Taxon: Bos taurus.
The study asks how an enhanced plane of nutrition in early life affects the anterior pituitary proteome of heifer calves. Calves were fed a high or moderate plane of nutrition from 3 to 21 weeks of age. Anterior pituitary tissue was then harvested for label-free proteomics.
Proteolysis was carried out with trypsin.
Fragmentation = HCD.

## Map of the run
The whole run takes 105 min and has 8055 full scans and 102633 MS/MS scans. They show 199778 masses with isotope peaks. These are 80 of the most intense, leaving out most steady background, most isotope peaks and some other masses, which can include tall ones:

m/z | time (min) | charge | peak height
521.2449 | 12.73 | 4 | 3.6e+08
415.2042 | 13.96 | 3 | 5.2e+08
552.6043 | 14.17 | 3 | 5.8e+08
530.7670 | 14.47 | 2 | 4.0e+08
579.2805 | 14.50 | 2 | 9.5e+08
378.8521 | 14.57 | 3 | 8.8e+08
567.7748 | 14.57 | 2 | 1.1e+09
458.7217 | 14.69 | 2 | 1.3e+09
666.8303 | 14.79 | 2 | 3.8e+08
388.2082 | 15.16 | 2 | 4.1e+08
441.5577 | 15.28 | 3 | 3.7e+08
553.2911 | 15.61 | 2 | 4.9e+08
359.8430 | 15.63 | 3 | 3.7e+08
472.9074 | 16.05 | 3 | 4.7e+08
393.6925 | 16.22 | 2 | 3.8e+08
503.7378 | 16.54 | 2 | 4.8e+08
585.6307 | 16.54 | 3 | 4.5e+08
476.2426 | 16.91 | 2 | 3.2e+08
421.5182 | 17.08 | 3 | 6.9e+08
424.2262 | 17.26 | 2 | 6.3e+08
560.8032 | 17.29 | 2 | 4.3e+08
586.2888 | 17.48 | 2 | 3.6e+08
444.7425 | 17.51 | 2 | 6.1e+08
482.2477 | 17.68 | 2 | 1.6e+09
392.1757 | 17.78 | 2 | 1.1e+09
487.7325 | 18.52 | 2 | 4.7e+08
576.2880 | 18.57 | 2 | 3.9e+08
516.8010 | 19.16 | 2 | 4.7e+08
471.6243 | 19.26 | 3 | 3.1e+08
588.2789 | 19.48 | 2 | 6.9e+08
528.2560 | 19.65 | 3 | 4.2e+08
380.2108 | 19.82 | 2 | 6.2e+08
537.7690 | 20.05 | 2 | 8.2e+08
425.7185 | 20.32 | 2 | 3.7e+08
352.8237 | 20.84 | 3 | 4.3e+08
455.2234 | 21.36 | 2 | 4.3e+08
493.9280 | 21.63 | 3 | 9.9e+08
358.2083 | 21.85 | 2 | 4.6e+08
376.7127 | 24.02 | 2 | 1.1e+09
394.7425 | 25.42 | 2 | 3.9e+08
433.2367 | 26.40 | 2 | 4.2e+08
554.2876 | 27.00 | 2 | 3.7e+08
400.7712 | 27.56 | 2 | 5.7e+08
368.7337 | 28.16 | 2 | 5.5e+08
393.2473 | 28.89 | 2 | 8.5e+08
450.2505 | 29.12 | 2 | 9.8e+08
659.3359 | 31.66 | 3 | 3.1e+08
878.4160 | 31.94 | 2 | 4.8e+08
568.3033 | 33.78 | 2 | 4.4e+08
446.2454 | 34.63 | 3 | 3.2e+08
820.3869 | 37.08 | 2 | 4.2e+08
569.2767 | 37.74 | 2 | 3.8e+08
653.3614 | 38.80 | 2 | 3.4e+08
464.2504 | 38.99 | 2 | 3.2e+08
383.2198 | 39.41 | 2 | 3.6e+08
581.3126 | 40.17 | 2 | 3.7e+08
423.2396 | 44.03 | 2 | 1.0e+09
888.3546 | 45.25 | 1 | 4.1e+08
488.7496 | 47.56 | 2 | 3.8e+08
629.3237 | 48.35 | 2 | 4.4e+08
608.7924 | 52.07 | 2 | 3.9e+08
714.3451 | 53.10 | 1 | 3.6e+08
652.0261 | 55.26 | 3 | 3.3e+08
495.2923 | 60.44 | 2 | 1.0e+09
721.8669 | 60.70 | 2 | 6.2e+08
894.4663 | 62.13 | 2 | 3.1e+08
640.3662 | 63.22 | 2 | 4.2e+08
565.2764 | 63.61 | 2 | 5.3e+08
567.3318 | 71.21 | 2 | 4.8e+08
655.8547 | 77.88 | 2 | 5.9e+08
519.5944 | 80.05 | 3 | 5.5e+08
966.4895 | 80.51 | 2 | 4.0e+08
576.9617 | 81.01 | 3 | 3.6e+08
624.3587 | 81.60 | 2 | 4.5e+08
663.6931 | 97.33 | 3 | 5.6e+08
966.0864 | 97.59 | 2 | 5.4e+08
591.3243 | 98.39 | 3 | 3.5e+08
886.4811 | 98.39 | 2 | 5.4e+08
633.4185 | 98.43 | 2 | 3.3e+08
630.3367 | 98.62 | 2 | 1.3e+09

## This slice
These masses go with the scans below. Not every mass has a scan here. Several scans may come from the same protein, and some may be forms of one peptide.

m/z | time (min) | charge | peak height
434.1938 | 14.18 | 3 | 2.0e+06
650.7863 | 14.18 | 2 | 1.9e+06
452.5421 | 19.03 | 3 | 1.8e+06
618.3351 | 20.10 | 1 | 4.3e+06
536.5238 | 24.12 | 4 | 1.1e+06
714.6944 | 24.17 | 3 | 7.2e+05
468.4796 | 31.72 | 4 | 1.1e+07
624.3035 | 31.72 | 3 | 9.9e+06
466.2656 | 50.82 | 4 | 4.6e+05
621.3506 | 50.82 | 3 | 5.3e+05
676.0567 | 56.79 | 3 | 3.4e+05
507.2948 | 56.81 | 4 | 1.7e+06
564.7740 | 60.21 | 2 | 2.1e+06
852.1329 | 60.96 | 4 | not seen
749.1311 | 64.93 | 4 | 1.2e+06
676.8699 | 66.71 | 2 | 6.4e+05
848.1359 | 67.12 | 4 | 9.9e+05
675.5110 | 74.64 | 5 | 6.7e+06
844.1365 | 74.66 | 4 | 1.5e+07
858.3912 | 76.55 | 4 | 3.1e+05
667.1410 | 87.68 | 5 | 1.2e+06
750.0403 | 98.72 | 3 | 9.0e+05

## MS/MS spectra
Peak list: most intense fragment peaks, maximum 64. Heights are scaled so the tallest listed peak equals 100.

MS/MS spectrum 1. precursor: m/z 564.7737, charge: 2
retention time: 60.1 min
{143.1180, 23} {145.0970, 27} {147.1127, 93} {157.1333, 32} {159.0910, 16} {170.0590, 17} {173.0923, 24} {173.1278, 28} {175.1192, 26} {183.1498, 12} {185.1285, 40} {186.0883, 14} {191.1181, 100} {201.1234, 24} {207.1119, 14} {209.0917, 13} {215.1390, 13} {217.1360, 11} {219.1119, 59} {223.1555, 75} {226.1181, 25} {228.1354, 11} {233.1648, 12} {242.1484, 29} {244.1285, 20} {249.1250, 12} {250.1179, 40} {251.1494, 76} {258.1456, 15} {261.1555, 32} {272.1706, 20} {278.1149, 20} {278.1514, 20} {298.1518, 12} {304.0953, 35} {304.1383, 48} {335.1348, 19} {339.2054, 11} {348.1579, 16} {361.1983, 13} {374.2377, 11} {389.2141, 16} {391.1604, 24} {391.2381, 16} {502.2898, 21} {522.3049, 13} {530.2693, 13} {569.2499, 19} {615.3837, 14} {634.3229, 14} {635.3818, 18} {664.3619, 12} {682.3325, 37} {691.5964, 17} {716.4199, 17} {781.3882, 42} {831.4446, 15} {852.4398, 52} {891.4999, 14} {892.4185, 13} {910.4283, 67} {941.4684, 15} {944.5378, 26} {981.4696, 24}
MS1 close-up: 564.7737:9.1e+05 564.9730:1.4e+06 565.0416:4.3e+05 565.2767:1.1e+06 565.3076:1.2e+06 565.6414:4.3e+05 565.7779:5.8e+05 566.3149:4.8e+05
Call: FAEFDQIMK
Probability correct: 99%
Protein: Unconventional myosin-VI (MYO6, E1BPK6)
Fragment ions:
{143.1180, 23}[?] {145.0970, 27}[?] {147.1127, 93}[y_1] {157.1333, 32}[?] {159.0910, 16}[?] {170.0590, 17}[?] {173.0923, 24}[?] {173.1278, 28}[?] {175.1192, 26}[?] {183.1498, 12}[?] {185.1285, 40}[?] {186.0883, 14}[?] {191.1181, 100}[a_2] {201.1234, 24}[?] {207.1119, 14}[?] {209.0917, 13}[?] {215.1390, 13}[?] {217.1360, 11}[?] {219.1119, 59}[b_2] {223.1555, 75}[?] {226.1181, 25}[?] {228.1354, 11}[?] {233.1648, 12}[?] {242.1484, 29}[?] {244.1285, 20}[?] {249.1250, 12}[?] {250.1179, 40}[?] {251.1494, 76}[?] {258.1456, 15}[?] {261.1555, 32}[?] {272.1706, 20}[?] {278.1149, 20}[?] {278.1514, 20}[y_2] {298.1518, 12}[?] {304.0953, 35}[?] {304.1383, 48}[?] {335.1348, 19}[?] {339.2054, 11}[?] {348.1579, 16}[b_3] {361.1983, 13}[?] {374.2377, 11}[?] {389.2141, 16}[?] {391.1604, 24}[internal FDQ] {391.2381, 16}[y_3] {502.2898, 21}[?] {522.3049, 13}[?] {530.2693, 13}[?] {569.2499, 19}[?] {615.3837, 14}[?] {634.3229, 14}[y_5] {635.3818, 18}[?] {664.3619, 12}[?] {682.3325, 37}[?] {691.5964, 17}[?] {716.4199, 17}[?] {781.3882, 42}[y_6] {831.4446, 15}[?] {852.4398, 52}[?] {891.4999, 14}[?] {892.4185, 13}[y_7-H2O] {910.4283, 67}[y_7] {941.4684, 15}[?] {944.5378, 26}[?] {981.4696, 24}[y_8]
Likely also present: NYGLLSC(+57.02)FR (2+), giving y_1 175.1192, b_2 278.1149, b_3 335.1348, y_4 569.2499, y_5 682.3325, y_7 852.4398

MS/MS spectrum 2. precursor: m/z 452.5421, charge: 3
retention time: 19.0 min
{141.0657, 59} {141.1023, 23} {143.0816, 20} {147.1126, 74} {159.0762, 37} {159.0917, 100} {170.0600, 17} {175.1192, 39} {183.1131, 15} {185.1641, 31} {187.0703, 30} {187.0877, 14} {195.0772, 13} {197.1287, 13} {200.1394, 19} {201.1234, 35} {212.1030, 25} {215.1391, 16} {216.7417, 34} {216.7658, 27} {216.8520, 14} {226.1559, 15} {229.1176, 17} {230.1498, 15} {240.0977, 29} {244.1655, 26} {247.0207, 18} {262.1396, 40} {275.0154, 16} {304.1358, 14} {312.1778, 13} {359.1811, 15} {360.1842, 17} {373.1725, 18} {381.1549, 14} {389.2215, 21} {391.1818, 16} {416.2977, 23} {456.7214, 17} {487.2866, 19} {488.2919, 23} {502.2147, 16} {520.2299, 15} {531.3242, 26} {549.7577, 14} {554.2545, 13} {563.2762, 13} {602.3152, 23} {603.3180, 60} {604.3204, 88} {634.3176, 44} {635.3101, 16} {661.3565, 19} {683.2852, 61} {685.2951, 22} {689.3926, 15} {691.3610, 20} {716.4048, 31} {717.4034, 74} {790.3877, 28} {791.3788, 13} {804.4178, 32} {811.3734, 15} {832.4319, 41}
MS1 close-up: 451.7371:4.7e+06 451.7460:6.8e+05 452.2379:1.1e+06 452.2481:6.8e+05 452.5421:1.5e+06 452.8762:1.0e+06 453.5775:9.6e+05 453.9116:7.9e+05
Call: EQWTKYEEDK
Probability correct: 99%
Protein: Cytochrome b-c1 complex subunit 7 (UQCRB, P00129)
Fragment ions:
{141.0657, 59}[?] {141.1023, 23}[?] {143.0816, 20}[?] {147.1126, 74}[y_1] {159.0762, 37}[?] {159.0917, 100}[imm. W] {170.0600, 17}[?] {175.1192, 39}[?] {183.1131, 15}[?] {185.1641, 31}[?] {187.0703, 30}[?] {187.0877, 14}[y_3-H2O(2+)] {195.0772, 13}[?] {197.1287, 13}[?] {200.1394, 19}[?] {201.1234, 35}[?] {212.1030, 25}[?] {215.1391, 16}[?] {216.7417, 34}[?] {216.7658, 27}[?] {216.8520, 14}[?] {226.1559, 15}[?] {229.1176, 17}[?] {230.1498, 15}[?] {240.0977, 29}[b_2-H2O] {244.1655, 26}[?] {247.0207, 18}[?] {262.1396, 40}[y_2] {275.0154, 16}[?] {304.1358, 14}[?] {312.1778, 13}[?] {359.1811, 15}[?] {360.1842, 17}[?] {373.1725, 18}[y_3-H2O] {381.1549, 14}[?] {389.2215, 21}[?] {391.1818, 16}[y_3] {416.2977, 23}[?] {456.7214, 17}[y_7(2+)] {487.2866, 19}[?] {488.2919, 23}[?] {502.2147, 16}[y_4-H2O] {520.2299, 15}[y_4] {531.3242, 26}[?] {549.7577, 14}[y_8(2+)] {554.2545, 13}[?] {563.2762, 13}[?] {602.3152, 23}[?] {603.3180, 60}[?] {604.3204, 88}[?] {634.3176, 44}[?] {635.3101, 16}[?] {661.3565, 19}[?] {683.2852, 61}[y_5] {685.2951, 22}[?] {689.3926, 15}[?] {691.3610, 20}[?] {716.4048, 31}[?] {717.4034, 74}[?] {790.3877, 28}[?] {791.3788, 13}[?] {804.4178, 32}[?] {811.3734, 15}[y_6] {832.4319, 41}[?]

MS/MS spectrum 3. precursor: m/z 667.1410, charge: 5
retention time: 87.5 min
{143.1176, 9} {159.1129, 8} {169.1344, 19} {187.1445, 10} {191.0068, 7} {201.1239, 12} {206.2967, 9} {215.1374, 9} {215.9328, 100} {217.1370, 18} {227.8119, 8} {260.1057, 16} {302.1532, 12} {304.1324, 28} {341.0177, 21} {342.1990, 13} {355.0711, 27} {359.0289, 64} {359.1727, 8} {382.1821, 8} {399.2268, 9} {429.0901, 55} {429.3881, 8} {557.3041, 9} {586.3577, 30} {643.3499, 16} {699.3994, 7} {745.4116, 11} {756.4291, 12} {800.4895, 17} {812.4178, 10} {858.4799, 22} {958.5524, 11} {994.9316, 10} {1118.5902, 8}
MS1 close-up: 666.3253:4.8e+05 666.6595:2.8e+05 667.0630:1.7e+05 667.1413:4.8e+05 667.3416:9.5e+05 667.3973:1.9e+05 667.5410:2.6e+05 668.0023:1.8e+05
Call: LMGILDILDEENRLPQPSDQHFTSAVHQK
Probability correct: 60%
Protein: Unconventional myosin-VI (MYO6, E1BPK6), if the peptide is right
Fragment ions:
{143.1176, 9}[?] {159.1129, 8}[?] {169.1344, 19}[?] {187.1445, 10}[?] {191.0068, 7}[?] {201.1239, 12}[?] {206.2967, 9}[?] {215.1374, 9}[?] {215.9328, 100}[?] {217.1370, 18}[a_2] {227.8119, 8}[?] {260.1057, 16}[?] {302.1532, 12}[b_3] {304.1324, 28}[?] {341.0177, 21}[?] {342.1990, 13}[?] {355.0711, 27}[?] {359.0289, 64}[?] {359.1727, 8}[?] {382.1821, 8}[?] {399.2268, 9}[?] {429.0901, 55}[?] {429.3881, 8}[?] {557.3041, 9}[?] {586.3577, 30}[?] {643.3499, 16}[b_6] {699.3994, 7}[?] {745.4116, 11}[?] {756.4291, 12}[b_7] {800.4895, 17}[?] {812.4178, 10}[?] {858.4799, 22}[?] {958.5524, 11}[?] {994.9316, 10}[?] {1118.5902, 8}[?]

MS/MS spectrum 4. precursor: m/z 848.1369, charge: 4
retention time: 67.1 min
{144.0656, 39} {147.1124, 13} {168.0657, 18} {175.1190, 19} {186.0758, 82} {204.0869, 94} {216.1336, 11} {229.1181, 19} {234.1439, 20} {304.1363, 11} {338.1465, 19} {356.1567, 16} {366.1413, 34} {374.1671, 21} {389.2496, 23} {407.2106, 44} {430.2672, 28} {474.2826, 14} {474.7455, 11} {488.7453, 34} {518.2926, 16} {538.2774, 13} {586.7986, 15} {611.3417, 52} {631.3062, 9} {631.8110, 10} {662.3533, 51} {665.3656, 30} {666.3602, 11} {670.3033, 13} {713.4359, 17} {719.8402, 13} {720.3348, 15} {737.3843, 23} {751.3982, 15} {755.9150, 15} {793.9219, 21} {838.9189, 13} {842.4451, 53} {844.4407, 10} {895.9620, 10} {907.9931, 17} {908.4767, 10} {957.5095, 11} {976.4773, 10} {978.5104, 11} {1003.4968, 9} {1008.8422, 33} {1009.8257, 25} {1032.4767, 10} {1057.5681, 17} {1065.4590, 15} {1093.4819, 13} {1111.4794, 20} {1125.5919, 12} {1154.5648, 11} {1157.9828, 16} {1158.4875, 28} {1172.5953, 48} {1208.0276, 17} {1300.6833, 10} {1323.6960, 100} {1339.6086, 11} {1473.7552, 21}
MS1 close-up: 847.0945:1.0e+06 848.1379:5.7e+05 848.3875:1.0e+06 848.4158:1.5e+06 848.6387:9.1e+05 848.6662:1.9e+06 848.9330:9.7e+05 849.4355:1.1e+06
Call: RAFVHW(+15.99)YVGEGMEEGEFSEAREDMAALEK
Probability correct: 40%
Protein: Tubulin alpha-1B chain (P81947) (or a close relative), if the peptide is right
Fragment ions:
{144.0656, 39}[?] {147.1124, 13}[y_1] {168.0657, 18}[?] {175.1190, 19}[?] {186.0758, 82}[?] {204.0869, 94}[?] {216.1336, 11}[?] {229.1181, 19}[?] {234.1439, 20}[?] {304.1363, 11}[?] {338.1465, 19}[?] {356.1567, 16}[?] {366.1413, 34}[?] {374.1671, 21}[?] {389.2496, 23}[?] {407.2106, 44}[b_6(2+)] {430.2672, 28}[?] {474.2826, 14}[b_4] {474.7455, 11}[?] {488.7453, 34}[b_7(2+)] {518.2926, 16}[?] {538.2774, 13}[b_8(2+)] {586.7986, 15}[?] {611.3417, 52}[b_5] {631.3062, 9}[b_10(2+)] {631.8110, 10}[y_11(2+)] {662.3533, 51}[y_6] {665.3656, 30}[?] {666.3602, 11}[?] {670.3033, 13}[?] {713.4359, 17}[?] {719.8402, 13}[?] {720.3348, 15}[?] {737.3843, 23}[?] {751.3982, 15}[?] {755.9150, 15}[?] {793.9219, 21}[?] {838.9189, 13}[?] {842.4451, 53}[?] {844.4407, 10}[?] {895.9620, 10}[?] {907.9931, 17}[?] {908.4767, 10}[?] {957.5095, 11}[?] {976.4773, 10}[b_7] {978.5104, 11}[?] {1003.4968, 9}[?] {1008.8422, 33}[?] {1009.8257, 25}[?] {1032.4767, 10}[?] {1057.5681, 17}[?] {1065.4590, 15}[?] {1093.4819, 13}[?] {1111.4794, 20}[?] {1125.5919, 12}[?] {1154.5648, 11}[?] {1157.9828, 16}[y_21(2+)] {1158.4875, 28}[y_21(2+) M+1] {1172.5953, 48}[?] {1208.0276, 17}[?] {1300.6833, 10}[?] {1323.6960, 100}[?] {1339.6086, 11}[?] {1473.7552, 21}[?]

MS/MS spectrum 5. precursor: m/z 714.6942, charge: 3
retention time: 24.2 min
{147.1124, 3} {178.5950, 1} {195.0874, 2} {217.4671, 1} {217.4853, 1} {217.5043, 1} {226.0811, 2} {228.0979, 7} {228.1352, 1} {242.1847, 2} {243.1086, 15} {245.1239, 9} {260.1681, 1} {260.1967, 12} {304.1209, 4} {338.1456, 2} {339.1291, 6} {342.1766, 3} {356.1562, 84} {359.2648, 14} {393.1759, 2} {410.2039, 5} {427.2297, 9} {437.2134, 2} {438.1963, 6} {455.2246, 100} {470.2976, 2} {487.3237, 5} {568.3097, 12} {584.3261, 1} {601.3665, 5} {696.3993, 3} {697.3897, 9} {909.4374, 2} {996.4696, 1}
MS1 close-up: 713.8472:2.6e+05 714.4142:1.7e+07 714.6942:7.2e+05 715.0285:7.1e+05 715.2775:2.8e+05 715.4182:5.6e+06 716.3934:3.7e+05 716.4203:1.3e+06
Call: GHLSRPEAQGLSPYTTSANR
Probability correct: 60%
Protein: Metastasis associated 1 family member 2 (MTA2, Q1RMW3), if the peptide is right
Fragment ions:
{147.1124, 3}[?] {178.5950, 1}[?] {195.0874, 2}[b_2] {217.4671, 1}[?] {217.4853, 1}[?] {217.5043, 1}[?] {226.0811, 2}[?] {228.0979, 7}[?] {228.1352, 1}[?] {242.1847, 2}[?] {243.1086, 15}[?] {245.1239, 9}[?] {260.1681, 1}[?] {260.1967, 12}[?] {304.1209, 4}[?] {338.1456, 2}[?] {339.1291, 6}[?] {342.1766, 3}[?] {356.1562, 84}[?] {359.2648, 14}[?] {393.1759, 2}[?] {410.2039, 5}[?] {427.2297, 9}[?] {437.2134, 2}[?] {438.1963, 6}[?] {455.2246, 100}[y_8(2+)] {470.2976, 2}[?] {487.3237, 5}[?] {568.3097, 12}[?] {584.3261, 1}[?] {601.3665, 5}[?] {696.3993, 3}[?] {697.3897, 9}[?] {909.4374, 2}[y_8] {996.4696, 1}[y_9]

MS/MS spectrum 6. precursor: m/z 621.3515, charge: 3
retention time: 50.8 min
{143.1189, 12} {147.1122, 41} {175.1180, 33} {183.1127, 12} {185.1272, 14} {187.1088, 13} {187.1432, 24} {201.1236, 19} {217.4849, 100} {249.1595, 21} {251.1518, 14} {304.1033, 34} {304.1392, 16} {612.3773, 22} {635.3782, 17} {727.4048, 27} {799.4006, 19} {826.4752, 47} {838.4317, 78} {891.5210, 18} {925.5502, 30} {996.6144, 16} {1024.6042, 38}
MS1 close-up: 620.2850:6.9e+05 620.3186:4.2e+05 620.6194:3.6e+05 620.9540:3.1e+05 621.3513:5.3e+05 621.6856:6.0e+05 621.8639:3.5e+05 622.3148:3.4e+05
Call: RILGTADVVVPGHGAPFR
Probability correct: 90%
Protein: Metallo-beta-lactamase domain-containing protein 1 (MBLAC1, Q2HJB0)
Fragment ions:
{143.1189, 12}[?] {147.1122, 41}[?] {175.1180, 33}[y_1] {183.1127, 12}[?] {185.1272, 14}[?] {187.1088, 13}[?] {187.1432, 24}[?] {201.1236, 19}[?] {217.4849, 100}[?] {249.1595, 21}[?] {251.1518, 14}[?] {304.1033, 34}[?] {304.1392, 16}[?] {612.3773, 22}[b_6] {635.3782, 17}[?] {727.4048, 27}[b_7] {799.4006, 19}[?] {826.4752, 47}[b_8] {838.4317, 78}[y_8] {891.5210, 18}[?] {925.5502, 30}[b_9] {996.6144, 16}[a_10] {1024.6042, 38}[b_10]

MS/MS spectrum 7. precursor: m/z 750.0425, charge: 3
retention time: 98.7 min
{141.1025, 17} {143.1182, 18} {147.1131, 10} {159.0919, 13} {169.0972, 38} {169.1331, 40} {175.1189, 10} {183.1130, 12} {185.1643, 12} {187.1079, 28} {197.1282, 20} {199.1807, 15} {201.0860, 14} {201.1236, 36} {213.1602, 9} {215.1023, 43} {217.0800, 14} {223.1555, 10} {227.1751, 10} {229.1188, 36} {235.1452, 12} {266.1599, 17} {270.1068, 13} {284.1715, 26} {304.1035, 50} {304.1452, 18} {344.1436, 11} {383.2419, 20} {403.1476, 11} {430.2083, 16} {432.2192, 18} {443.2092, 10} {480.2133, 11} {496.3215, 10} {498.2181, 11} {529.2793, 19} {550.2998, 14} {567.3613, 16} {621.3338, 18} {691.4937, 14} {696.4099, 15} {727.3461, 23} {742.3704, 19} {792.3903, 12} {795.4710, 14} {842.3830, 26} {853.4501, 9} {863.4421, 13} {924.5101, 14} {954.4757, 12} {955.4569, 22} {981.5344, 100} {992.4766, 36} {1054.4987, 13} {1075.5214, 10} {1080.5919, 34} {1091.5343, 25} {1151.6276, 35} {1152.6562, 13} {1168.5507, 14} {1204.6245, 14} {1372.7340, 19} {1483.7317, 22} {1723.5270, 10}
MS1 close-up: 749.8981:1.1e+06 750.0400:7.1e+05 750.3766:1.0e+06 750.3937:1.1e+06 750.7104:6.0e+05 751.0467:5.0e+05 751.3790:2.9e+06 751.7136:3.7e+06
Call: VDLDTADFGYAVGEVEALVHK
Probability correct: 99%
Protein: Thiamine-triphosphatase (THTPA, Q8MKF1)
Fragment ions:
{141.1025, 17}[?] {143.1182, 18}[?] {147.1131, 10}[y_1] {159.0919, 13}[?] {169.0972, 38}[?] {169.1331, 40}[?] {175.1189, 10}[?] {183.1130, 12}[?] {185.1643, 12}[?] {187.1079, 28}[a_2] {197.1282, 20}[?] {199.1807, 15}[?] {201.0860, 14}[?] {201.1236, 36}[?] {213.1602, 9}[?] {215.1023, 43}[b_2] {217.0800, 14}[?] {223.1555, 10}[?] {227.1751, 10}[?] {229.1188, 36}[?] {235.1452, 12}[?] {266.1599, 17}[y_2-H2O] {270.1068, 13}[?] {284.1715, 26}[y_2] {304.1035, 50}[?] {304.1452, 18}[?] {344.1436, 11}[internal DLD] {383.2419, 20}[y_3] {403.1476, 11}[internal DTAD] {430.2083, 16}[?] {432.2192, 18}[?] {443.2092, 10}[b_4] {480.2133, 11}[?] {496.3215, 10}[y_4] {498.2181, 11}[?] {529.2793, 19}[?] {550.2998, 14}[?] {567.3613, 16}[y_5] {621.3338, 18}[?] {691.4937, 14}[?] {696.4099, 15}[y_6] {727.3461, 23}[?] {742.3704, 19}[?] {792.3903, 12}[?] {795.4710, 14}[y_7] {842.3830, 26}[?] {853.4501, 9}[?] {863.4421, 13}[?] {924.5101, 14}[y_8] {954.4757, 12}[?] {955.4569, 22}[?] {981.5344, 100}[y_9] {992.4766, 36}[?] {1054.4987, 13}[?] {1075.5214, 10}[?] {1080.5919, 34}[y_10] {1091.5343, 25}[?] {1151.6276, 35}[y_11] {1152.6562, 13}[?] {1168.5507, 14}[?] {1204.6245, 14}[?] {1372.7340, 19}[?] {1483.7317, 22}[?] {1723.5270, 10}[?]

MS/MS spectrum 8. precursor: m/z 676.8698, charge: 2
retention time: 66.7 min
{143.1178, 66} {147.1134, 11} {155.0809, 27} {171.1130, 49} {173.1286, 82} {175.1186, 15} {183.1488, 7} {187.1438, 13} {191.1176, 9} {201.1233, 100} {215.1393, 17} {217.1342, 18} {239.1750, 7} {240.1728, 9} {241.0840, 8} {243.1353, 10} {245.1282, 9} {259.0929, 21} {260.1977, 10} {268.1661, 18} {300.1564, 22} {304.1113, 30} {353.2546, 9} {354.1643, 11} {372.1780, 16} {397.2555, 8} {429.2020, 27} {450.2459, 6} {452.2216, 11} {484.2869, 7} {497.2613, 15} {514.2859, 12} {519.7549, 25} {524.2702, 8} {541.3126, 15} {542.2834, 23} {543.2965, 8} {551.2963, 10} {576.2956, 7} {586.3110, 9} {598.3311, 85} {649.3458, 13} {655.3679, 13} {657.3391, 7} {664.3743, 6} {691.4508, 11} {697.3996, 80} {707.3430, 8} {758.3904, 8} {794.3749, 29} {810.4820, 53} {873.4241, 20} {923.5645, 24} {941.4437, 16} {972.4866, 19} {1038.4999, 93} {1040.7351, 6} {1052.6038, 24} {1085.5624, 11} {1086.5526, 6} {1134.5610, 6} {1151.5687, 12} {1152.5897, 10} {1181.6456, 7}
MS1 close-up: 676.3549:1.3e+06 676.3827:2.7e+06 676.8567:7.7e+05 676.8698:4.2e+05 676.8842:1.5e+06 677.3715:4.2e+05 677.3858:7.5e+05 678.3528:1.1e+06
Call: GPILVDTAGPWAR
Probability correct: 90%
Protein: Metallo-beta-lactamase domain-containing protein 1 (MBLAC1, Q2HJB0)
Fragment ions:
{143.1178, 66}[?] {147.1134, 11}[?] {155.0809, 27}[b_2] {171.1130, 49}[?] {173.1286, 82}[?] {175.1186, 15}[y_1] {183.1488, 7}[?] {187.1438, 13}[?] {191.1176, 9}[?] {201.1233, 100}[?] {215.1393, 17}[?] {217.1342, 18}[?] {239.1750, 7}[?] {240.1728, 9}[a_3] {241.0840, 8}[?] {243.1353, 10}[?] {245.1282, 9}[?] {259.0929, 21}[?] {260.1977, 10}[?] {268.1661, 18}[b_3] {300.1564, 22}[?] {304.1113, 30}[?] {353.2546, 9}[?] {354.1643, 11}[?] {372.1780, 16}[?] {397.2555, 8}[?] {429.2020, 27}[?] {450.2459, 6}[?] {452.2216, 11}[?] {484.2869, 7}[?] {497.2613, 15}[?] {514.2859, 12}[?] {519.7549, 25}[?] {524.2702, 8}[?] {541.3126, 15}[?] {542.2834, 23}[?] {543.2965, 8}[y_10(2+)] {551.2963, 10}[?] {576.2956, 7}[?] {586.3110, 9}[y_5] {598.3311, 85}[?] {649.3458, 13}[?] {655.3679, 13}[?] {657.3391, 7}[y_6] {664.3743, 6}[?] {691.4508, 11}[?] {697.3996, 80}[?] {707.3430, 8}[?] {758.3904, 8}[y_7] {794.3749, 29}[?] {810.4820, 53}[?] {873.4241, 20}[y_8] {923.5645, 24}[?] {941.4437, 16}[?] {972.4866, 19}[y_9] {1038.4999, 93}[?] {1040.7351, 6}[?] {1052.6038, 24}[?] {1085.5624, 11}[y_10] {1086.5526, 6}[?] {1134.5610, 6}[?] {1151.5687, 12}[?] {1152.5897, 10}[?] {1181.6456, 7}[y_11-NH3]

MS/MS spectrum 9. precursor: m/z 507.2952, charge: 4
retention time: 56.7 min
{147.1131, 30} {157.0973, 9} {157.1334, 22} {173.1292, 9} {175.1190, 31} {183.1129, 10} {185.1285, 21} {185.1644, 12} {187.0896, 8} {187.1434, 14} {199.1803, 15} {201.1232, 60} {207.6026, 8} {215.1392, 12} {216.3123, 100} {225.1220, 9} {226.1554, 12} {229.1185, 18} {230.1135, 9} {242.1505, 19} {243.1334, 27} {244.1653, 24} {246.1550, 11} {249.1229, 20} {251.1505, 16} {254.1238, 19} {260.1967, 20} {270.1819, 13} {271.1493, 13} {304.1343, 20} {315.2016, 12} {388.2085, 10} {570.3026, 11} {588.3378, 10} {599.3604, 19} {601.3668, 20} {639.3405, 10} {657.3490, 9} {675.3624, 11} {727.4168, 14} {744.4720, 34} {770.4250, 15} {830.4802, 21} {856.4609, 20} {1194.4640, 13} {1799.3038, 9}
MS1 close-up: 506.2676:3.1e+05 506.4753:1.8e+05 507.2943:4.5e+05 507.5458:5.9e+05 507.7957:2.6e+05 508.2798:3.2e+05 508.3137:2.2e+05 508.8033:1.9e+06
Call: IHHLSSLLGVLEQGRAPAK
Probability correct: 90%
Protein: Thiamine-triphosphatase (THTPA, Q8MKF1)
Fragment ions:
{147.1131, 30}[y_1] {157.0973, 9}[?] {157.1334, 22}[?] {173.1292, 9}[?] {175.1190, 31}[?] {183.1129, 10}[?] {185.1285, 21}[?] {185.1644, 12}[?] {187.0896, 8}[?] {187.1434, 14}[?] {199.1803, 15}[?] {201.1232, 60}[y_2-NH3] {207.6026, 8}[?] {215.1392, 12}[?] {216.3123, 100}[?] {225.1220, 9}[?] {226.1554, 12}[?] {229.1185, 18}[?] {230.1135, 9}[?] {242.1505, 19}[?] {243.1334, 27}[?] {244.1653, 24}[?] {246.1550, 11}[?] {249.1229, 20}[?] {251.1505, 16}[b_2] {254.1238, 19}[?] {260.1967, 20}[?] {270.1819, 13}[internal LGV] {271.1493, 13}[?] {304.1343, 20}[?] {315.2016, 12}[y_3] {388.2085, 10}[b_3] {570.3026, 11}[?] {588.3378, 10}[?] {599.3604, 19}[y_6] {601.3668, 20}[?] {639.3405, 10}[?] {657.3490, 9}[b_6-H2O] {675.3624, 11}[b_6] {727.4168, 14}[y_7] {744.4720, 34}[?] {770.4250, 15}[b_7-H2O] {830.4802, 21}[?] {856.4609, 20}[y_8] {1194.4640, 13}[?] {1799.3038, 9}[?]

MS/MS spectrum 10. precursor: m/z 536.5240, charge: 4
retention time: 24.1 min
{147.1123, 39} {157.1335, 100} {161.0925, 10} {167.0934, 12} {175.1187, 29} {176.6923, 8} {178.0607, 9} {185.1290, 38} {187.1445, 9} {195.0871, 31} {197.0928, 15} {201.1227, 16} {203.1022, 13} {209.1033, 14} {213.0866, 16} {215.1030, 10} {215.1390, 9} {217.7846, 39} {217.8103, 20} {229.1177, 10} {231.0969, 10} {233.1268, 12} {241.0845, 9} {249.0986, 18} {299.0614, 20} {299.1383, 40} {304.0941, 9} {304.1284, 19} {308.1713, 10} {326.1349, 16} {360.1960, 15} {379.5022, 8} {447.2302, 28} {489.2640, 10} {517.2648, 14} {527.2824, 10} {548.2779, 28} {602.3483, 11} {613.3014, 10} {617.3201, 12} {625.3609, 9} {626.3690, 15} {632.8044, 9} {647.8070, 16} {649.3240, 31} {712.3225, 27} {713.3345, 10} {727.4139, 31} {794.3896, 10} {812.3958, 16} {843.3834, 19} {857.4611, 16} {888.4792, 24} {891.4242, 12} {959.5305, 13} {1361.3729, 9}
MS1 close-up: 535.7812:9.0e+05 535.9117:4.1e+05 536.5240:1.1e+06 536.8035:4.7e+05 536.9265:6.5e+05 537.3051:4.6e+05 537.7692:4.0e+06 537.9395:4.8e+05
Call: GHLSRPEAQGLSPYTTSANR as its M+1 isotope
Probability correct: 99%
Protein: Metastasis associated 1 family member 2 (MTA2, Q1RMW3)
Fragment ions:
{147.1123, 39}[?] {157.1335, 100}[?] {161.0925, 10}[?] {167.0934, 12}[a_2] {175.1187, 29}[y_1] {176.6923, 8}[?] {178.0607, 9}[?] {185.1290, 38}[?] {187.1445, 9}[?] {195.0871, 31}[b_2] {197.0928, 15}[?] {201.1227, 16}[?] {203.1022, 13}[?] {209.1033, 14}[?] {213.0866, 16}[?] {215.1030, 10}[?] {215.1390, 9}[?] {217.7846, 39}[?] {217.8103, 20}[?] {229.1177, 10}[?] {231.0969, 10}[?] {233.1268, 12}[?] {241.0845, 9}[?] {249.0986, 18}[?] {299.0614, 20}[?] {299.1383, 40}[?] {304.0941, 9}[?] {304.1284, 19}[?] {308.1713, 10}[b_3] {326.1349, 16}[?] {360.1960, 15}[y_3] {379.5022, 8}[?] {447.2302, 28}[y_4] {489.2640, 10}[?] {517.2648, 14}[b_10(2+)] {527.2824, 10}[?] {548.2779, 28}[y_5] {602.3483, 11}[?] {613.3014, 10}[?] {617.3201, 12}[b_12(2+)] {625.3609, 9}[?] {626.3690, 15}[?] {632.8044, 9}[?] {647.8070, 16}[?] {649.3240, 31}[y_6] {712.3225, 27}[?] {713.3345, 10}[?] {727.4139, 31}[?] {794.3896, 10}[?] {812.3958, 16}[y_7] {843.3834, 19}[?] {857.4611, 16}[?] {888.4792, 24}[?] {891.4242, 12}[y_8-H2O] {959.5305, 13}[?] {1361.3729, 9}[?]

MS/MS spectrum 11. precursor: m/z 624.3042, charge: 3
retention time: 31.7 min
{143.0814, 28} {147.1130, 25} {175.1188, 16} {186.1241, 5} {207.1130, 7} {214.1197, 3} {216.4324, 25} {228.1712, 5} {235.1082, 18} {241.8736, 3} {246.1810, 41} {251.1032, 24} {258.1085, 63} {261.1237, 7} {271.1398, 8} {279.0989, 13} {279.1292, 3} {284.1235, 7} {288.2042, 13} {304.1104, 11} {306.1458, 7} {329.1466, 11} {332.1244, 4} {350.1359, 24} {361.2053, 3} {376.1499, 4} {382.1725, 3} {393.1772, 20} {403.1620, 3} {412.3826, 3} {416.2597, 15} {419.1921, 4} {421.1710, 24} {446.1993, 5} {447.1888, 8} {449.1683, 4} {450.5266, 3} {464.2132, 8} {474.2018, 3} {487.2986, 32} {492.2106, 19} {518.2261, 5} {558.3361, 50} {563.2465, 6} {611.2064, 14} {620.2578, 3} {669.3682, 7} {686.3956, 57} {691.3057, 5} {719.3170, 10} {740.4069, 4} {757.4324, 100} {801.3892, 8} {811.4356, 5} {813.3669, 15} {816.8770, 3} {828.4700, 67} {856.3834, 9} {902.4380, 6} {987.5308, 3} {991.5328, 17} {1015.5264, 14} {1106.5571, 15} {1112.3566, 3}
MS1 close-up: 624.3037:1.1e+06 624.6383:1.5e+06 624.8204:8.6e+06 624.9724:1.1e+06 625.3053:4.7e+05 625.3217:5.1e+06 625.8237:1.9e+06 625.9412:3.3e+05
Call: LGLMRDDTIHENDDVK
Probability correct: 90%
Protein: Cytochrome b-c1 complex subunit 7 (UQCRB, P00129)
Fragment ions:
{143.0814, 28}[?] {147.1130, 25}[y_1] {175.1188, 16}[?] {186.1241, 5}[?] {207.1130, 7}[?] {214.1197, 3}[?] {216.4324, 25}[?] {228.1712, 5}[y_2-H2O] {235.1082, 18}[?] {241.8736, 3}[?] {246.1810, 41}[y_2] {251.1032, 24}[?] {258.1085, 63}[?] {261.1237, 7}[?] {271.1398, 8}[?] {279.0989, 13}[?] {279.1292, 3}[?] {284.1235, 7}[?] {288.2042, 13}[?] {304.1104, 11}[?] {306.1458, 7}[?] {329.1466, 11}[?] {332.1244, 4}[?] {350.1359, 24}[?] {361.2053, 3}[y_3] {376.1499, 4}[?] {382.1725, 3}[?] {393.1772, 20}[?] {403.1620, 3}[?] {412.3826, 3}[?] {416.2597, 15}[?] {419.1921, 4}[?] {421.1710, 24}[?] {446.1993, 5}[?] {447.1888, 8}[?] {449.1683, 4}[?] {450.5266, 3}[?] {464.2132, 8}[?] {474.2018, 3}[?] {487.2986, 32}[?] {492.2106, 19}[?] {518.2261, 5}[?] {558.3361, 50}[?] {563.2465, 6}[?] {611.2064, 14}[?] {620.2578, 3}[?] {669.3682, 7}[?] {686.3956, 57}[?] {691.3057, 5}[?] {719.3170, 10}[y_6] {740.4069, 4}[?] {757.4324, 100}[?] {801.3892, 8}[b_7] {811.4356, 5}[?] {813.3669, 15}[b_14(2+)] {816.8770, 3}[?] {828.4700, 67}[?] {856.3834, 9}[y_7] {902.4380, 6}[b_8] {987.5308, 3}[a_9] {991.5328, 17}[?] {1015.5264, 14}[b_9] {1106.5571, 15}[?] {1112.3566, 3}[?]
Likely also present: AADYAAQAAQLR (2+), giving b_2 143.0814, y_1 175.1188, b_3 258.1085, y_2 288.2042, y_3 416.2597, b_4 421.1710, y_4 487.2986, b_5 492.2106, y_5 558.3361, b_6 563.2465, y_6 686.3956, b_7 691.3057, y_7 757.4324, y_8 828.4700, y_9 991.5328, y_10 1106.5571

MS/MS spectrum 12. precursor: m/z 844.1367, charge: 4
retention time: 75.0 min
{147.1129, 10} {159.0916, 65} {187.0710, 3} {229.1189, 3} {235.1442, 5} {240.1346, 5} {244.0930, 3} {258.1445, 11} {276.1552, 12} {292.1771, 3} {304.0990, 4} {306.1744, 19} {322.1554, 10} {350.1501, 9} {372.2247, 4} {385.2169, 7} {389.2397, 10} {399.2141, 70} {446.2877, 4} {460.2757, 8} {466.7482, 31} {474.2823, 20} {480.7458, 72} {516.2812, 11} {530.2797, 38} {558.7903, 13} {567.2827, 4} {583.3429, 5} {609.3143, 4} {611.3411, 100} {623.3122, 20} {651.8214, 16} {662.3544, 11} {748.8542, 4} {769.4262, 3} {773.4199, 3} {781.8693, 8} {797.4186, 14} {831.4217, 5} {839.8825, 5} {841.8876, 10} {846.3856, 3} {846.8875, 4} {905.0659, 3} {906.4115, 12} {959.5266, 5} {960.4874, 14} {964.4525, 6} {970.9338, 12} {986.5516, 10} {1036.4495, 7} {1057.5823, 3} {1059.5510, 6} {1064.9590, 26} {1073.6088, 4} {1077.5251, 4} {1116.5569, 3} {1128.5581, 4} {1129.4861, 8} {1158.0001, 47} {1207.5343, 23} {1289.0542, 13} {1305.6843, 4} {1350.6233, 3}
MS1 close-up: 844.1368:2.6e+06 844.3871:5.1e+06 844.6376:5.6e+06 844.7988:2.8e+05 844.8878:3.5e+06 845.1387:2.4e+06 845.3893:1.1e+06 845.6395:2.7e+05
Call: RAFVHWYVGEGMEEGEFSEAREDMAALEK
Probability correct: 99%
Protein: Tubulin alpha-1B chain (P81947) (or a close relative)
Fragment ions:
{147.1129, 10}[y_1] {159.0916, 65}[imm. W] {187.0710, 3}[internal GE] {229.1189, 3}[?] {235.1442, 5}[?] {240.1346, 5}[?] {244.0930, 3}[internal GEG] {258.1445, 11}[y_2-H2O] {276.1552, 12}[y_2] {292.1771, 3}[?] {304.0990, 4}[?] {306.1744, 19}[b_5(2+)] {322.1554, 10}[internal WY-CO] {350.1501, 9}[internal WY] {372.2247, 4}[?] {385.2169, 7}[?] {389.2397, 10}[y_3] {399.2141, 70}[b_6(2+)] {446.2877, 4}[a_4] {460.2757, 8}[y_4] {466.7482, 31}[?] {474.2823, 20}[b_4] {480.7458, 72}[b_7(2+)] {516.2812, 11}[?] {530.2797, 38}[b_8(2+)] {558.7903, 13}[b_9(2+)] {567.2827, 4}[y_10(2+)] {583.3429, 5}[a_5] {609.3143, 4}[?] {611.3411, 100}[b_5] {623.3122, 20}[b_10(2+)] {651.8214, 16}[b_11(2+)] {662.3544, 11}[y_6] {748.8542, 4}[y_13(2+)] {769.4262, 3}[a_6] {773.4199, 3}[?] {781.8693, 8}[b_13(2+)] {797.4186, 14}[b_6] {831.4217, 5}[?] {839.8825, 5}[prec-NH3(4+)] {841.8876, 10}[y_15(2+)] {846.3856, 3}[b_14(2+)] {846.8875, 4}[b_14(2+) M+1] {905.0659, 3}[?] {906.4115, 12}[?] {959.5266, 5}[?] {960.4874, 14}[b_7] {964.4525, 6}[?] {970.9338, 12}[y_17(2+)] {986.5516, 10}[?] {1036.4495, 7}[y_18(2+)] {1057.5823, 3}[?] {1059.5510, 6}[b_8] {1064.9590, 26}[y_19(2+)] {1073.6088, 4}[?] {1077.5251, 4}[?] {1116.5569, 3}[?] {1128.5581, 4}[?] {1129.4861, 8}[y_20(2+)] {1158.0001, 47}[y_21(2+)] {1207.5343, 23}[y_22(2+)] {1289.0542, 13}[y_23(2+)] {1305.6843, 4}[?] {1350.6233, 3}[?]

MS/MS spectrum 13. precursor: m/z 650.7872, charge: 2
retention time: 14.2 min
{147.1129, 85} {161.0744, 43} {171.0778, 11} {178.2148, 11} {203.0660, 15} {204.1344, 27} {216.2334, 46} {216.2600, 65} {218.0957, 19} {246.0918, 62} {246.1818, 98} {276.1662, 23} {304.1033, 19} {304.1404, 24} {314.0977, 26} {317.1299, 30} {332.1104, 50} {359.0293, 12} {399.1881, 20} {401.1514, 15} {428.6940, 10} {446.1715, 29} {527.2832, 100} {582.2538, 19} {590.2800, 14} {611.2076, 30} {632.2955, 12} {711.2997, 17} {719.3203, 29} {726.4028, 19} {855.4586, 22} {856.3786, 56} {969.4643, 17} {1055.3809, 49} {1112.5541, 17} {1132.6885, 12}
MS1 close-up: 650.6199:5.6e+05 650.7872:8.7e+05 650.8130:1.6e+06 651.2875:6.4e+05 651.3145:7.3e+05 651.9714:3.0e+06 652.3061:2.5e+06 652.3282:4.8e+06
Relative to scan 11, this peptide measures about 570.33 Da lighter. Shared peaks include that scan's y_1, y_2, y_6 and y_7. Shifted by that mass: scan 11's b_8 to 332.1104 (b_3 here).
Call: DDTIHENDDVK
Probability correct: 99%
Protein: Cytochrome b-c1 complex subunit 7 (UQCRB, P00129)
Fragment ions:
{147.1129, 85}[y_1] {161.0744, 43}[?] {171.0778, 11}[?] {178.2148, 11}[?] {203.0660, 15}[a_2] {204.1344, 27}[?] {216.2334, 46}[?] {216.2600, 65}[?] {218.0957, 19}[?] {246.0918, 62}[?] {246.1818, 98}[y_2] {276.1662, 23}[?] {304.1033, 19}[?] {304.1404, 24}[?] {314.0977, 26}[b_3-H2O] {317.1299, 30}[?] {332.1104, 50}[b_3] {359.0293, 12}[?] {399.1881, 20}[?] {401.1514, 15}[?] {428.6940, 10}[y_7(2+)] {446.1715, 29}[?] {527.2832, 100}[?] {582.2538, 19}[b_5] {590.2800, 14}[y_5] {611.2076, 30}[?] {632.2955, 12}[?] {711.2997, 17}[b_6] {719.3203, 29}[y_6] {726.4028, 19}[?] {855.4586, 22}[?] {856.3786, 56}[y_7] {969.4643, 17}[y_8] {1055.3809, 49}[b_9] {1112.5541, 17}[?] {1132.6885, 12}[?]

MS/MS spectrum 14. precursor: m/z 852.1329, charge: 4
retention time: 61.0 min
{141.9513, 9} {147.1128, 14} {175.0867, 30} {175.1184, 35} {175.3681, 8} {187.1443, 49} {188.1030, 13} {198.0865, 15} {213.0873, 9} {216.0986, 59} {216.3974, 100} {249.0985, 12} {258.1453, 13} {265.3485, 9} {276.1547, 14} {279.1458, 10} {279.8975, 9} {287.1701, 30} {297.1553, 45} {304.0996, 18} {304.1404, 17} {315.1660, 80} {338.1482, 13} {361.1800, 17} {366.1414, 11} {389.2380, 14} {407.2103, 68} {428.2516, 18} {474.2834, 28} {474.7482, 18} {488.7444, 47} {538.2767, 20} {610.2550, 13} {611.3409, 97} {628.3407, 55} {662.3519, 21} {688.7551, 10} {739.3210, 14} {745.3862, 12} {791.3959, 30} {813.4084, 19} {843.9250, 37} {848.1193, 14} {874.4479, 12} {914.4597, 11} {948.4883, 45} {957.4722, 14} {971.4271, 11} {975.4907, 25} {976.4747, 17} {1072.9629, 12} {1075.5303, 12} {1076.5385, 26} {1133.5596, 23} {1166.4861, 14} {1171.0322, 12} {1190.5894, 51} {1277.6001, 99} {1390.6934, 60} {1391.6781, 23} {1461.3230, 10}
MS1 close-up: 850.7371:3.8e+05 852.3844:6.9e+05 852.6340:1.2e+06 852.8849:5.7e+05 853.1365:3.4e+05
Call: RAFVHW(+15.99)YVGEGM(+15.99)EEGEFSEAREDMAALEK
Probability correct: 40%
Protein: Tubulin alpha-1B chain (P81947) (or a close relative), if the peptide is right
Fragment ions:
{141.9513, 9}[?] {147.1128, 14}[y_1] {175.0867, 30}[?] {175.1184, 35}[?] {175.3681, 8}[?] {187.1443, 49}[?] {188.1030, 13}[?] {198.0865, 15}[?] {213.0873, 9}[?] {216.0986, 59}[?] {216.3974, 100}[?] {249.0985, 12}[?] {258.1453, 13}[y_2-H2O] {265.3485, 9}[?] {276.1547, 14}[y_2] {279.1458, 10}[?] {279.8975, 9}[?] {287.1701, 30}[?] {297.1553, 45}[?] {304.0996, 18}[?] {304.1404, 17}[?] {315.1660, 80}[?] {338.1482, 13}[?] {361.1800, 17}[?] {366.1414, 11}[?] {389.2380, 14}[y_3] {407.2103, 68}[b_6(2+)] {428.2516, 18}[?] {474.2834, 28}[b_4] {474.7482, 18}[?] {488.7444, 47}[b_7(2+)] {538.2767, 20}[b_8(2+)] {610.2550, 13}[?] {611.3409, 97}[b_5] {628.3407, 55}[?] {662.3519, 21}[y_6] {688.7551, 10}[?] {739.3210, 14}[?] {745.3862, 12}[?] {791.3959, 30}[?] {813.4084, 19}[b_6] {843.9250, 37}[?] {848.1193, 14}[?] {874.4479, 12}[?] {914.4597, 11}[?] {948.4883, 45}[a_7] {957.4722, 14}[?] {971.4271, 11}[?] {975.4907, 25}[?] {976.4747, 17}[b_7] {1072.9629, 12}[y_19(2+)] {1075.5303, 12}[?] {1076.5385, 26}[?] {1133.5596, 23}[y_10] {1166.4861, 14}[?] {1171.0322, 12}[?] {1190.5894, 51}[?] {1277.6001, 99}[?] {1390.6934, 60}[?] {1391.6781, 23}[?] {1461.3230, 10}[?]

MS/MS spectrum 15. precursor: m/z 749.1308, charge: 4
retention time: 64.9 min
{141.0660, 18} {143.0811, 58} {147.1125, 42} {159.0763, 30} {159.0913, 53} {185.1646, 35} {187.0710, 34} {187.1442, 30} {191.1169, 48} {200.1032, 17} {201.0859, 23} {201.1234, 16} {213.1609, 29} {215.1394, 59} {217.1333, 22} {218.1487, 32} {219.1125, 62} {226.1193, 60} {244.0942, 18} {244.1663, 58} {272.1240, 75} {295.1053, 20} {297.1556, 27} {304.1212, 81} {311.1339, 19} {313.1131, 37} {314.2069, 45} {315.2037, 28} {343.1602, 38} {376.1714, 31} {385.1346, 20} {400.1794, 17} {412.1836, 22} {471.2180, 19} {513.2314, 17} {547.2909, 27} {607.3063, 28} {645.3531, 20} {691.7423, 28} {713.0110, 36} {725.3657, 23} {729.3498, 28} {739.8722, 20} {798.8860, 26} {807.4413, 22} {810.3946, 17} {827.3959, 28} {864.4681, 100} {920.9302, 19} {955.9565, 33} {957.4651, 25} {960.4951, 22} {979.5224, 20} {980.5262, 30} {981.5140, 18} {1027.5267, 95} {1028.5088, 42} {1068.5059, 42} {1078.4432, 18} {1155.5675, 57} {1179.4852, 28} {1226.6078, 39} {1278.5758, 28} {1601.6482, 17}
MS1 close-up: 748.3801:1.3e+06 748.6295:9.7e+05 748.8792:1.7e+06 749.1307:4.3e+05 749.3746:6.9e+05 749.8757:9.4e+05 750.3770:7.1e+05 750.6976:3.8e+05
Call: ADGSVTLVLPQAWGPASSHREPQPYEAK as its M+2 isotope
Probability correct: 90%
Protein: Metallo-beta-lactamase domain-containing protein 1 (MBLAC1, Q2HJB0)
Fragment ions:
{141.0660, 18}[?] {143.0811, 58}[?] {147.1125, 42}[y_1] {159.0763, 30}[a_2] {159.0913, 53}[imm. W] {185.1646, 35}[?] {187.0710, 34}[b_2] {187.1442, 30}[?] {191.1169, 48}[?] {200.1032, 17}[?] {201.0859, 23}[?] {201.1234, 16}[y_2-NH3] {213.1609, 29}[?] {215.1394, 59}[?] {217.1333, 22}[?] {218.1487, 32}[y_2] {219.1125, 62}[?] {226.1193, 60}[internal GPA] {244.0942, 18}[b_3] {244.1663, 58}[?] {272.1240, 75}[?] {295.1053, 20}[?] {297.1556, 27}[internal PQA] {304.1212, 81}[?] {311.1339, 19}[?] {313.1131, 37}[b_4-H2O] {314.2069, 45}[internal VTL] {315.2037, 28}[?] {343.1602, 38}[internal PASS] {376.1714, 31}[?] {385.1346, 20}[?] {400.1794, 17}[?] {412.1836, 22}[b_5-H2O] {471.2180, 19}[?] {513.2314, 17}[b_6-H2O] {547.2909, 27}[?] {607.3063, 28}[y_5] {645.3531, 20}[?] {691.7423, 28}[?] {713.0110, 36}[?] {725.3657, 23}[?] {729.3498, 28}[?] {739.8722, 20}[?] {798.8860, 26}[y_14(2+)] {807.4413, 22}[?] {810.3946, 17}[?] {827.3959, 28}[y_15(2+)] {864.4681, 100}[?] {920.9302, 19}[?] {955.9565, 33}[y_17(2+)] {957.4651, 25}[?] {960.4951, 22}[?] {979.5224, 20}[?] {980.5262, 30}[?] {981.5140, 18}[?] {1027.5267, 95}[?] {1028.5088, 42}[?] {1068.5059, 42}[y_19(2+)] {1078.4432, 18}[?] {1155.5675, 57}[?] {1179.4852, 28}[?] {1226.6078, 39}[?] {1278.5758, 28}[?] {1601.6482, 17}[?]

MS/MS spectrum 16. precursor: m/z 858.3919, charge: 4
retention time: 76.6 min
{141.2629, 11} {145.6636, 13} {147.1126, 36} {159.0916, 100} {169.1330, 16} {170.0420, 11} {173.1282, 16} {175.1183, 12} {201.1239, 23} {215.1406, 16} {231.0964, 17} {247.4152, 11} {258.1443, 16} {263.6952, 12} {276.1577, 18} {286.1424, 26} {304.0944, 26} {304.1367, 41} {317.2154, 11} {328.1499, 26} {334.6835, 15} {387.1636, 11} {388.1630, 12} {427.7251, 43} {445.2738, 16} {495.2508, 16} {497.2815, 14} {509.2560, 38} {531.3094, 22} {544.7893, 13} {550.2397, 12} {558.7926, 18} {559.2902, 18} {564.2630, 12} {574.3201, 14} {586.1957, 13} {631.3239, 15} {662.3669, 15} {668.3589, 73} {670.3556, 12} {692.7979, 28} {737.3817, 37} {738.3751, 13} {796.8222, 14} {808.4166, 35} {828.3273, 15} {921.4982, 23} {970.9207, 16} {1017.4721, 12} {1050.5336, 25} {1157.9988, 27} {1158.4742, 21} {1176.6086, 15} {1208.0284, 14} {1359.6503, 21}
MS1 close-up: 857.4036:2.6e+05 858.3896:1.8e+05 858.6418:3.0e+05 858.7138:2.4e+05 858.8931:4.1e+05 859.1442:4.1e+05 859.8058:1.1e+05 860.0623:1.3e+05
Call: (+57.02)-RAFVHWYVGEGMEEGEFSEAREDMAALEK
Probability correct: 25%
Other candidates: RAFVH(+57.02)WYVGEGMEEGEFSEAREDMAALEK (10%)
Same sequence; the site is what is uncertain.
Protein: Tubulin alpha-1B chain (P81947) (or a close relative), if the peptide is right
Fragment ions for the leading candidate:
{141.2629, 11}[?] {145.6636, 13}[?] {147.1126, 36}[y_1] {159.0916, 100}[imm. W] {169.1330, 16}[?] {170.0420, 11}[?] {173.1282, 16}[?] {175.1183, 12}[?] {201.1239, 23}[?] {215.1406, 16}[?] {231.0964, 17}[?] {247.4152, 11}[?] {258.1443, 16}[y_2-H2O] {263.6952, 12}[?] {276.1577, 18}[y_2] {286.1424, 26}[internal VGE] {304.0944, 26}[?] {304.1367, 41}[?] {317.2154, 11}[?] {328.1499, 26}[?] {334.6835, 15}[b_5(2+)] {387.1636, 11}[?] {388.1630, 12}[?] {427.7251, 43}[b_6(2+)] {445.2738, 16}[?] {495.2508, 16}[?] {497.2815, 14}[?] {509.2560, 38}[b_7(2+)] {531.3094, 22}[b_4] {544.7893, 13}[?] {550.2397, 12}[?] {558.7926, 18}[b_8(2+)] {559.2902, 18}[b_8(2+) M+1] {564.2630, 12}[?] {574.3201, 14}[?] {586.1957, 13}[?] {631.3239, 15}[?] {662.3669, 15}[y_6] {668.3589, 73}[b_5] {670.3556, 12}[?] {692.7979, 28}[?] {737.3817, 37}[?] {738.3751, 13}[?] {796.8222, 14}[?] {808.4166, 35}[?] {828.3273, 15}[?] {921.4982, 23}[?] {970.9207, 16}[y_17(2+)] {1017.4721, 12}[?] {1050.5336, 25}[?] {1157.9988, 27}[y_21(2+)] {1158.4742, 21}[?] {1176.6086, 15}[?] {1208.0284, 14}[?] {1359.6503, 21}[b_11]

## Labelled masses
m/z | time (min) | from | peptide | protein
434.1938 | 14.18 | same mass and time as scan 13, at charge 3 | DDTIHENDDVK | UQCRB
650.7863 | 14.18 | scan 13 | DDTIHENDDVK | UQCRB
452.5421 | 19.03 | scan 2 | EQWTKYEEDK | UQCRB
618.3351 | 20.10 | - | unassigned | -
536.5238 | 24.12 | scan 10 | GHLSRPEAQGLSPYTTSANR as its M+1 isotope | MTA2
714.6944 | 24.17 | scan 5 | GHLSRPEAQGLSPYTTSANR (uncertain) | MTA2, if the peptide is right
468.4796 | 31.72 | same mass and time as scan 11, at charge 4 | LGLMRDDTIHENDDVK | UQCRB
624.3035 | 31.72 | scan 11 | LGLMRDDTIHENDDVK | UQCRB
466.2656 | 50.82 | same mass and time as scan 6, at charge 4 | RILGTADVVVPGHGAPFR | MBLAC1
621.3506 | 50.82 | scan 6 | RILGTADVVVPGHGAPFR | MBLAC1
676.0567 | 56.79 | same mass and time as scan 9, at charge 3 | IHHLSSLLGVLEQGRAPAK | THTPA
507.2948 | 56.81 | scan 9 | IHHLSSLLGVLEQGRAPAK | THTPA
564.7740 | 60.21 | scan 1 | FAEFDQIMK | MYO6
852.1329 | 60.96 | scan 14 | RAFVHW(+15.99)YVGEGM(+15.99)EEGEFSEAREDMAALEK (only a guess) | Tubulin alpha-1B chain (P81947) (or a close relative), if the peptide is right
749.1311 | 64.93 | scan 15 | ADGSVTLVLPQAWGPASSHREPQPYEAK as its M+2 isotope | MBLAC1
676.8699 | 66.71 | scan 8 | GPILVDTAGPWAR | MBLAC1
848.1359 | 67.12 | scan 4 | RAFVHW(+15.99)YVGEGMEEGEFSEAREDMAALEK (only a guess) | Tubulin alpha-1B chain (P81947) (or a close relative), if the peptide is right
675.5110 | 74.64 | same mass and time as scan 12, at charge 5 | RAFVHWYVGEGMEEGEFSEAREDMAALEK | Tubulin alpha-1B chain (P81947) (or a close relative)
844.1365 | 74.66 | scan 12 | RAFVHWYVGEGMEEGEFSEAREDMAALEK | Tubulin alpha-1B chain (P81947) (or a close relative)
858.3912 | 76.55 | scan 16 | (+57.02)-RAFVHWYVGEGMEEGEFSEAREDMAALEK (only a guess) | Tubulin alpha-1B chain (P81947) (or a close relative), if the peptide is right
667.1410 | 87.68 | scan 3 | LMGILDILDEENRLPQPSDQHFTSAVHQK (uncertain) | MYO6, if the peptide is right
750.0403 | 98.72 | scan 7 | VDLDTADFGYAVGEVEALVHK | THTPA

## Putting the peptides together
- Scans 2, 11 and 13: 3 peptides of Cytochrome b-c1 complex subunit 7 (UQCRB, P00129). These scans cover residues 30-45 and 79-88 of its 111 residues.
- Scans 6, 8 and 15: 3 peptides of Metallo-beta-lactamase domain-containing protein 1 (MBLAC1, Q2HJB0). These scans cover residues 44-71, 80-92 and 221-238 of its 263 residues.
- Scans 7 and 9: 2 peptides of Thiamine-triphosphatase (THTPA, Q8MKF1). These scans cover residues 144-164 and 175-193 of its 219 residues.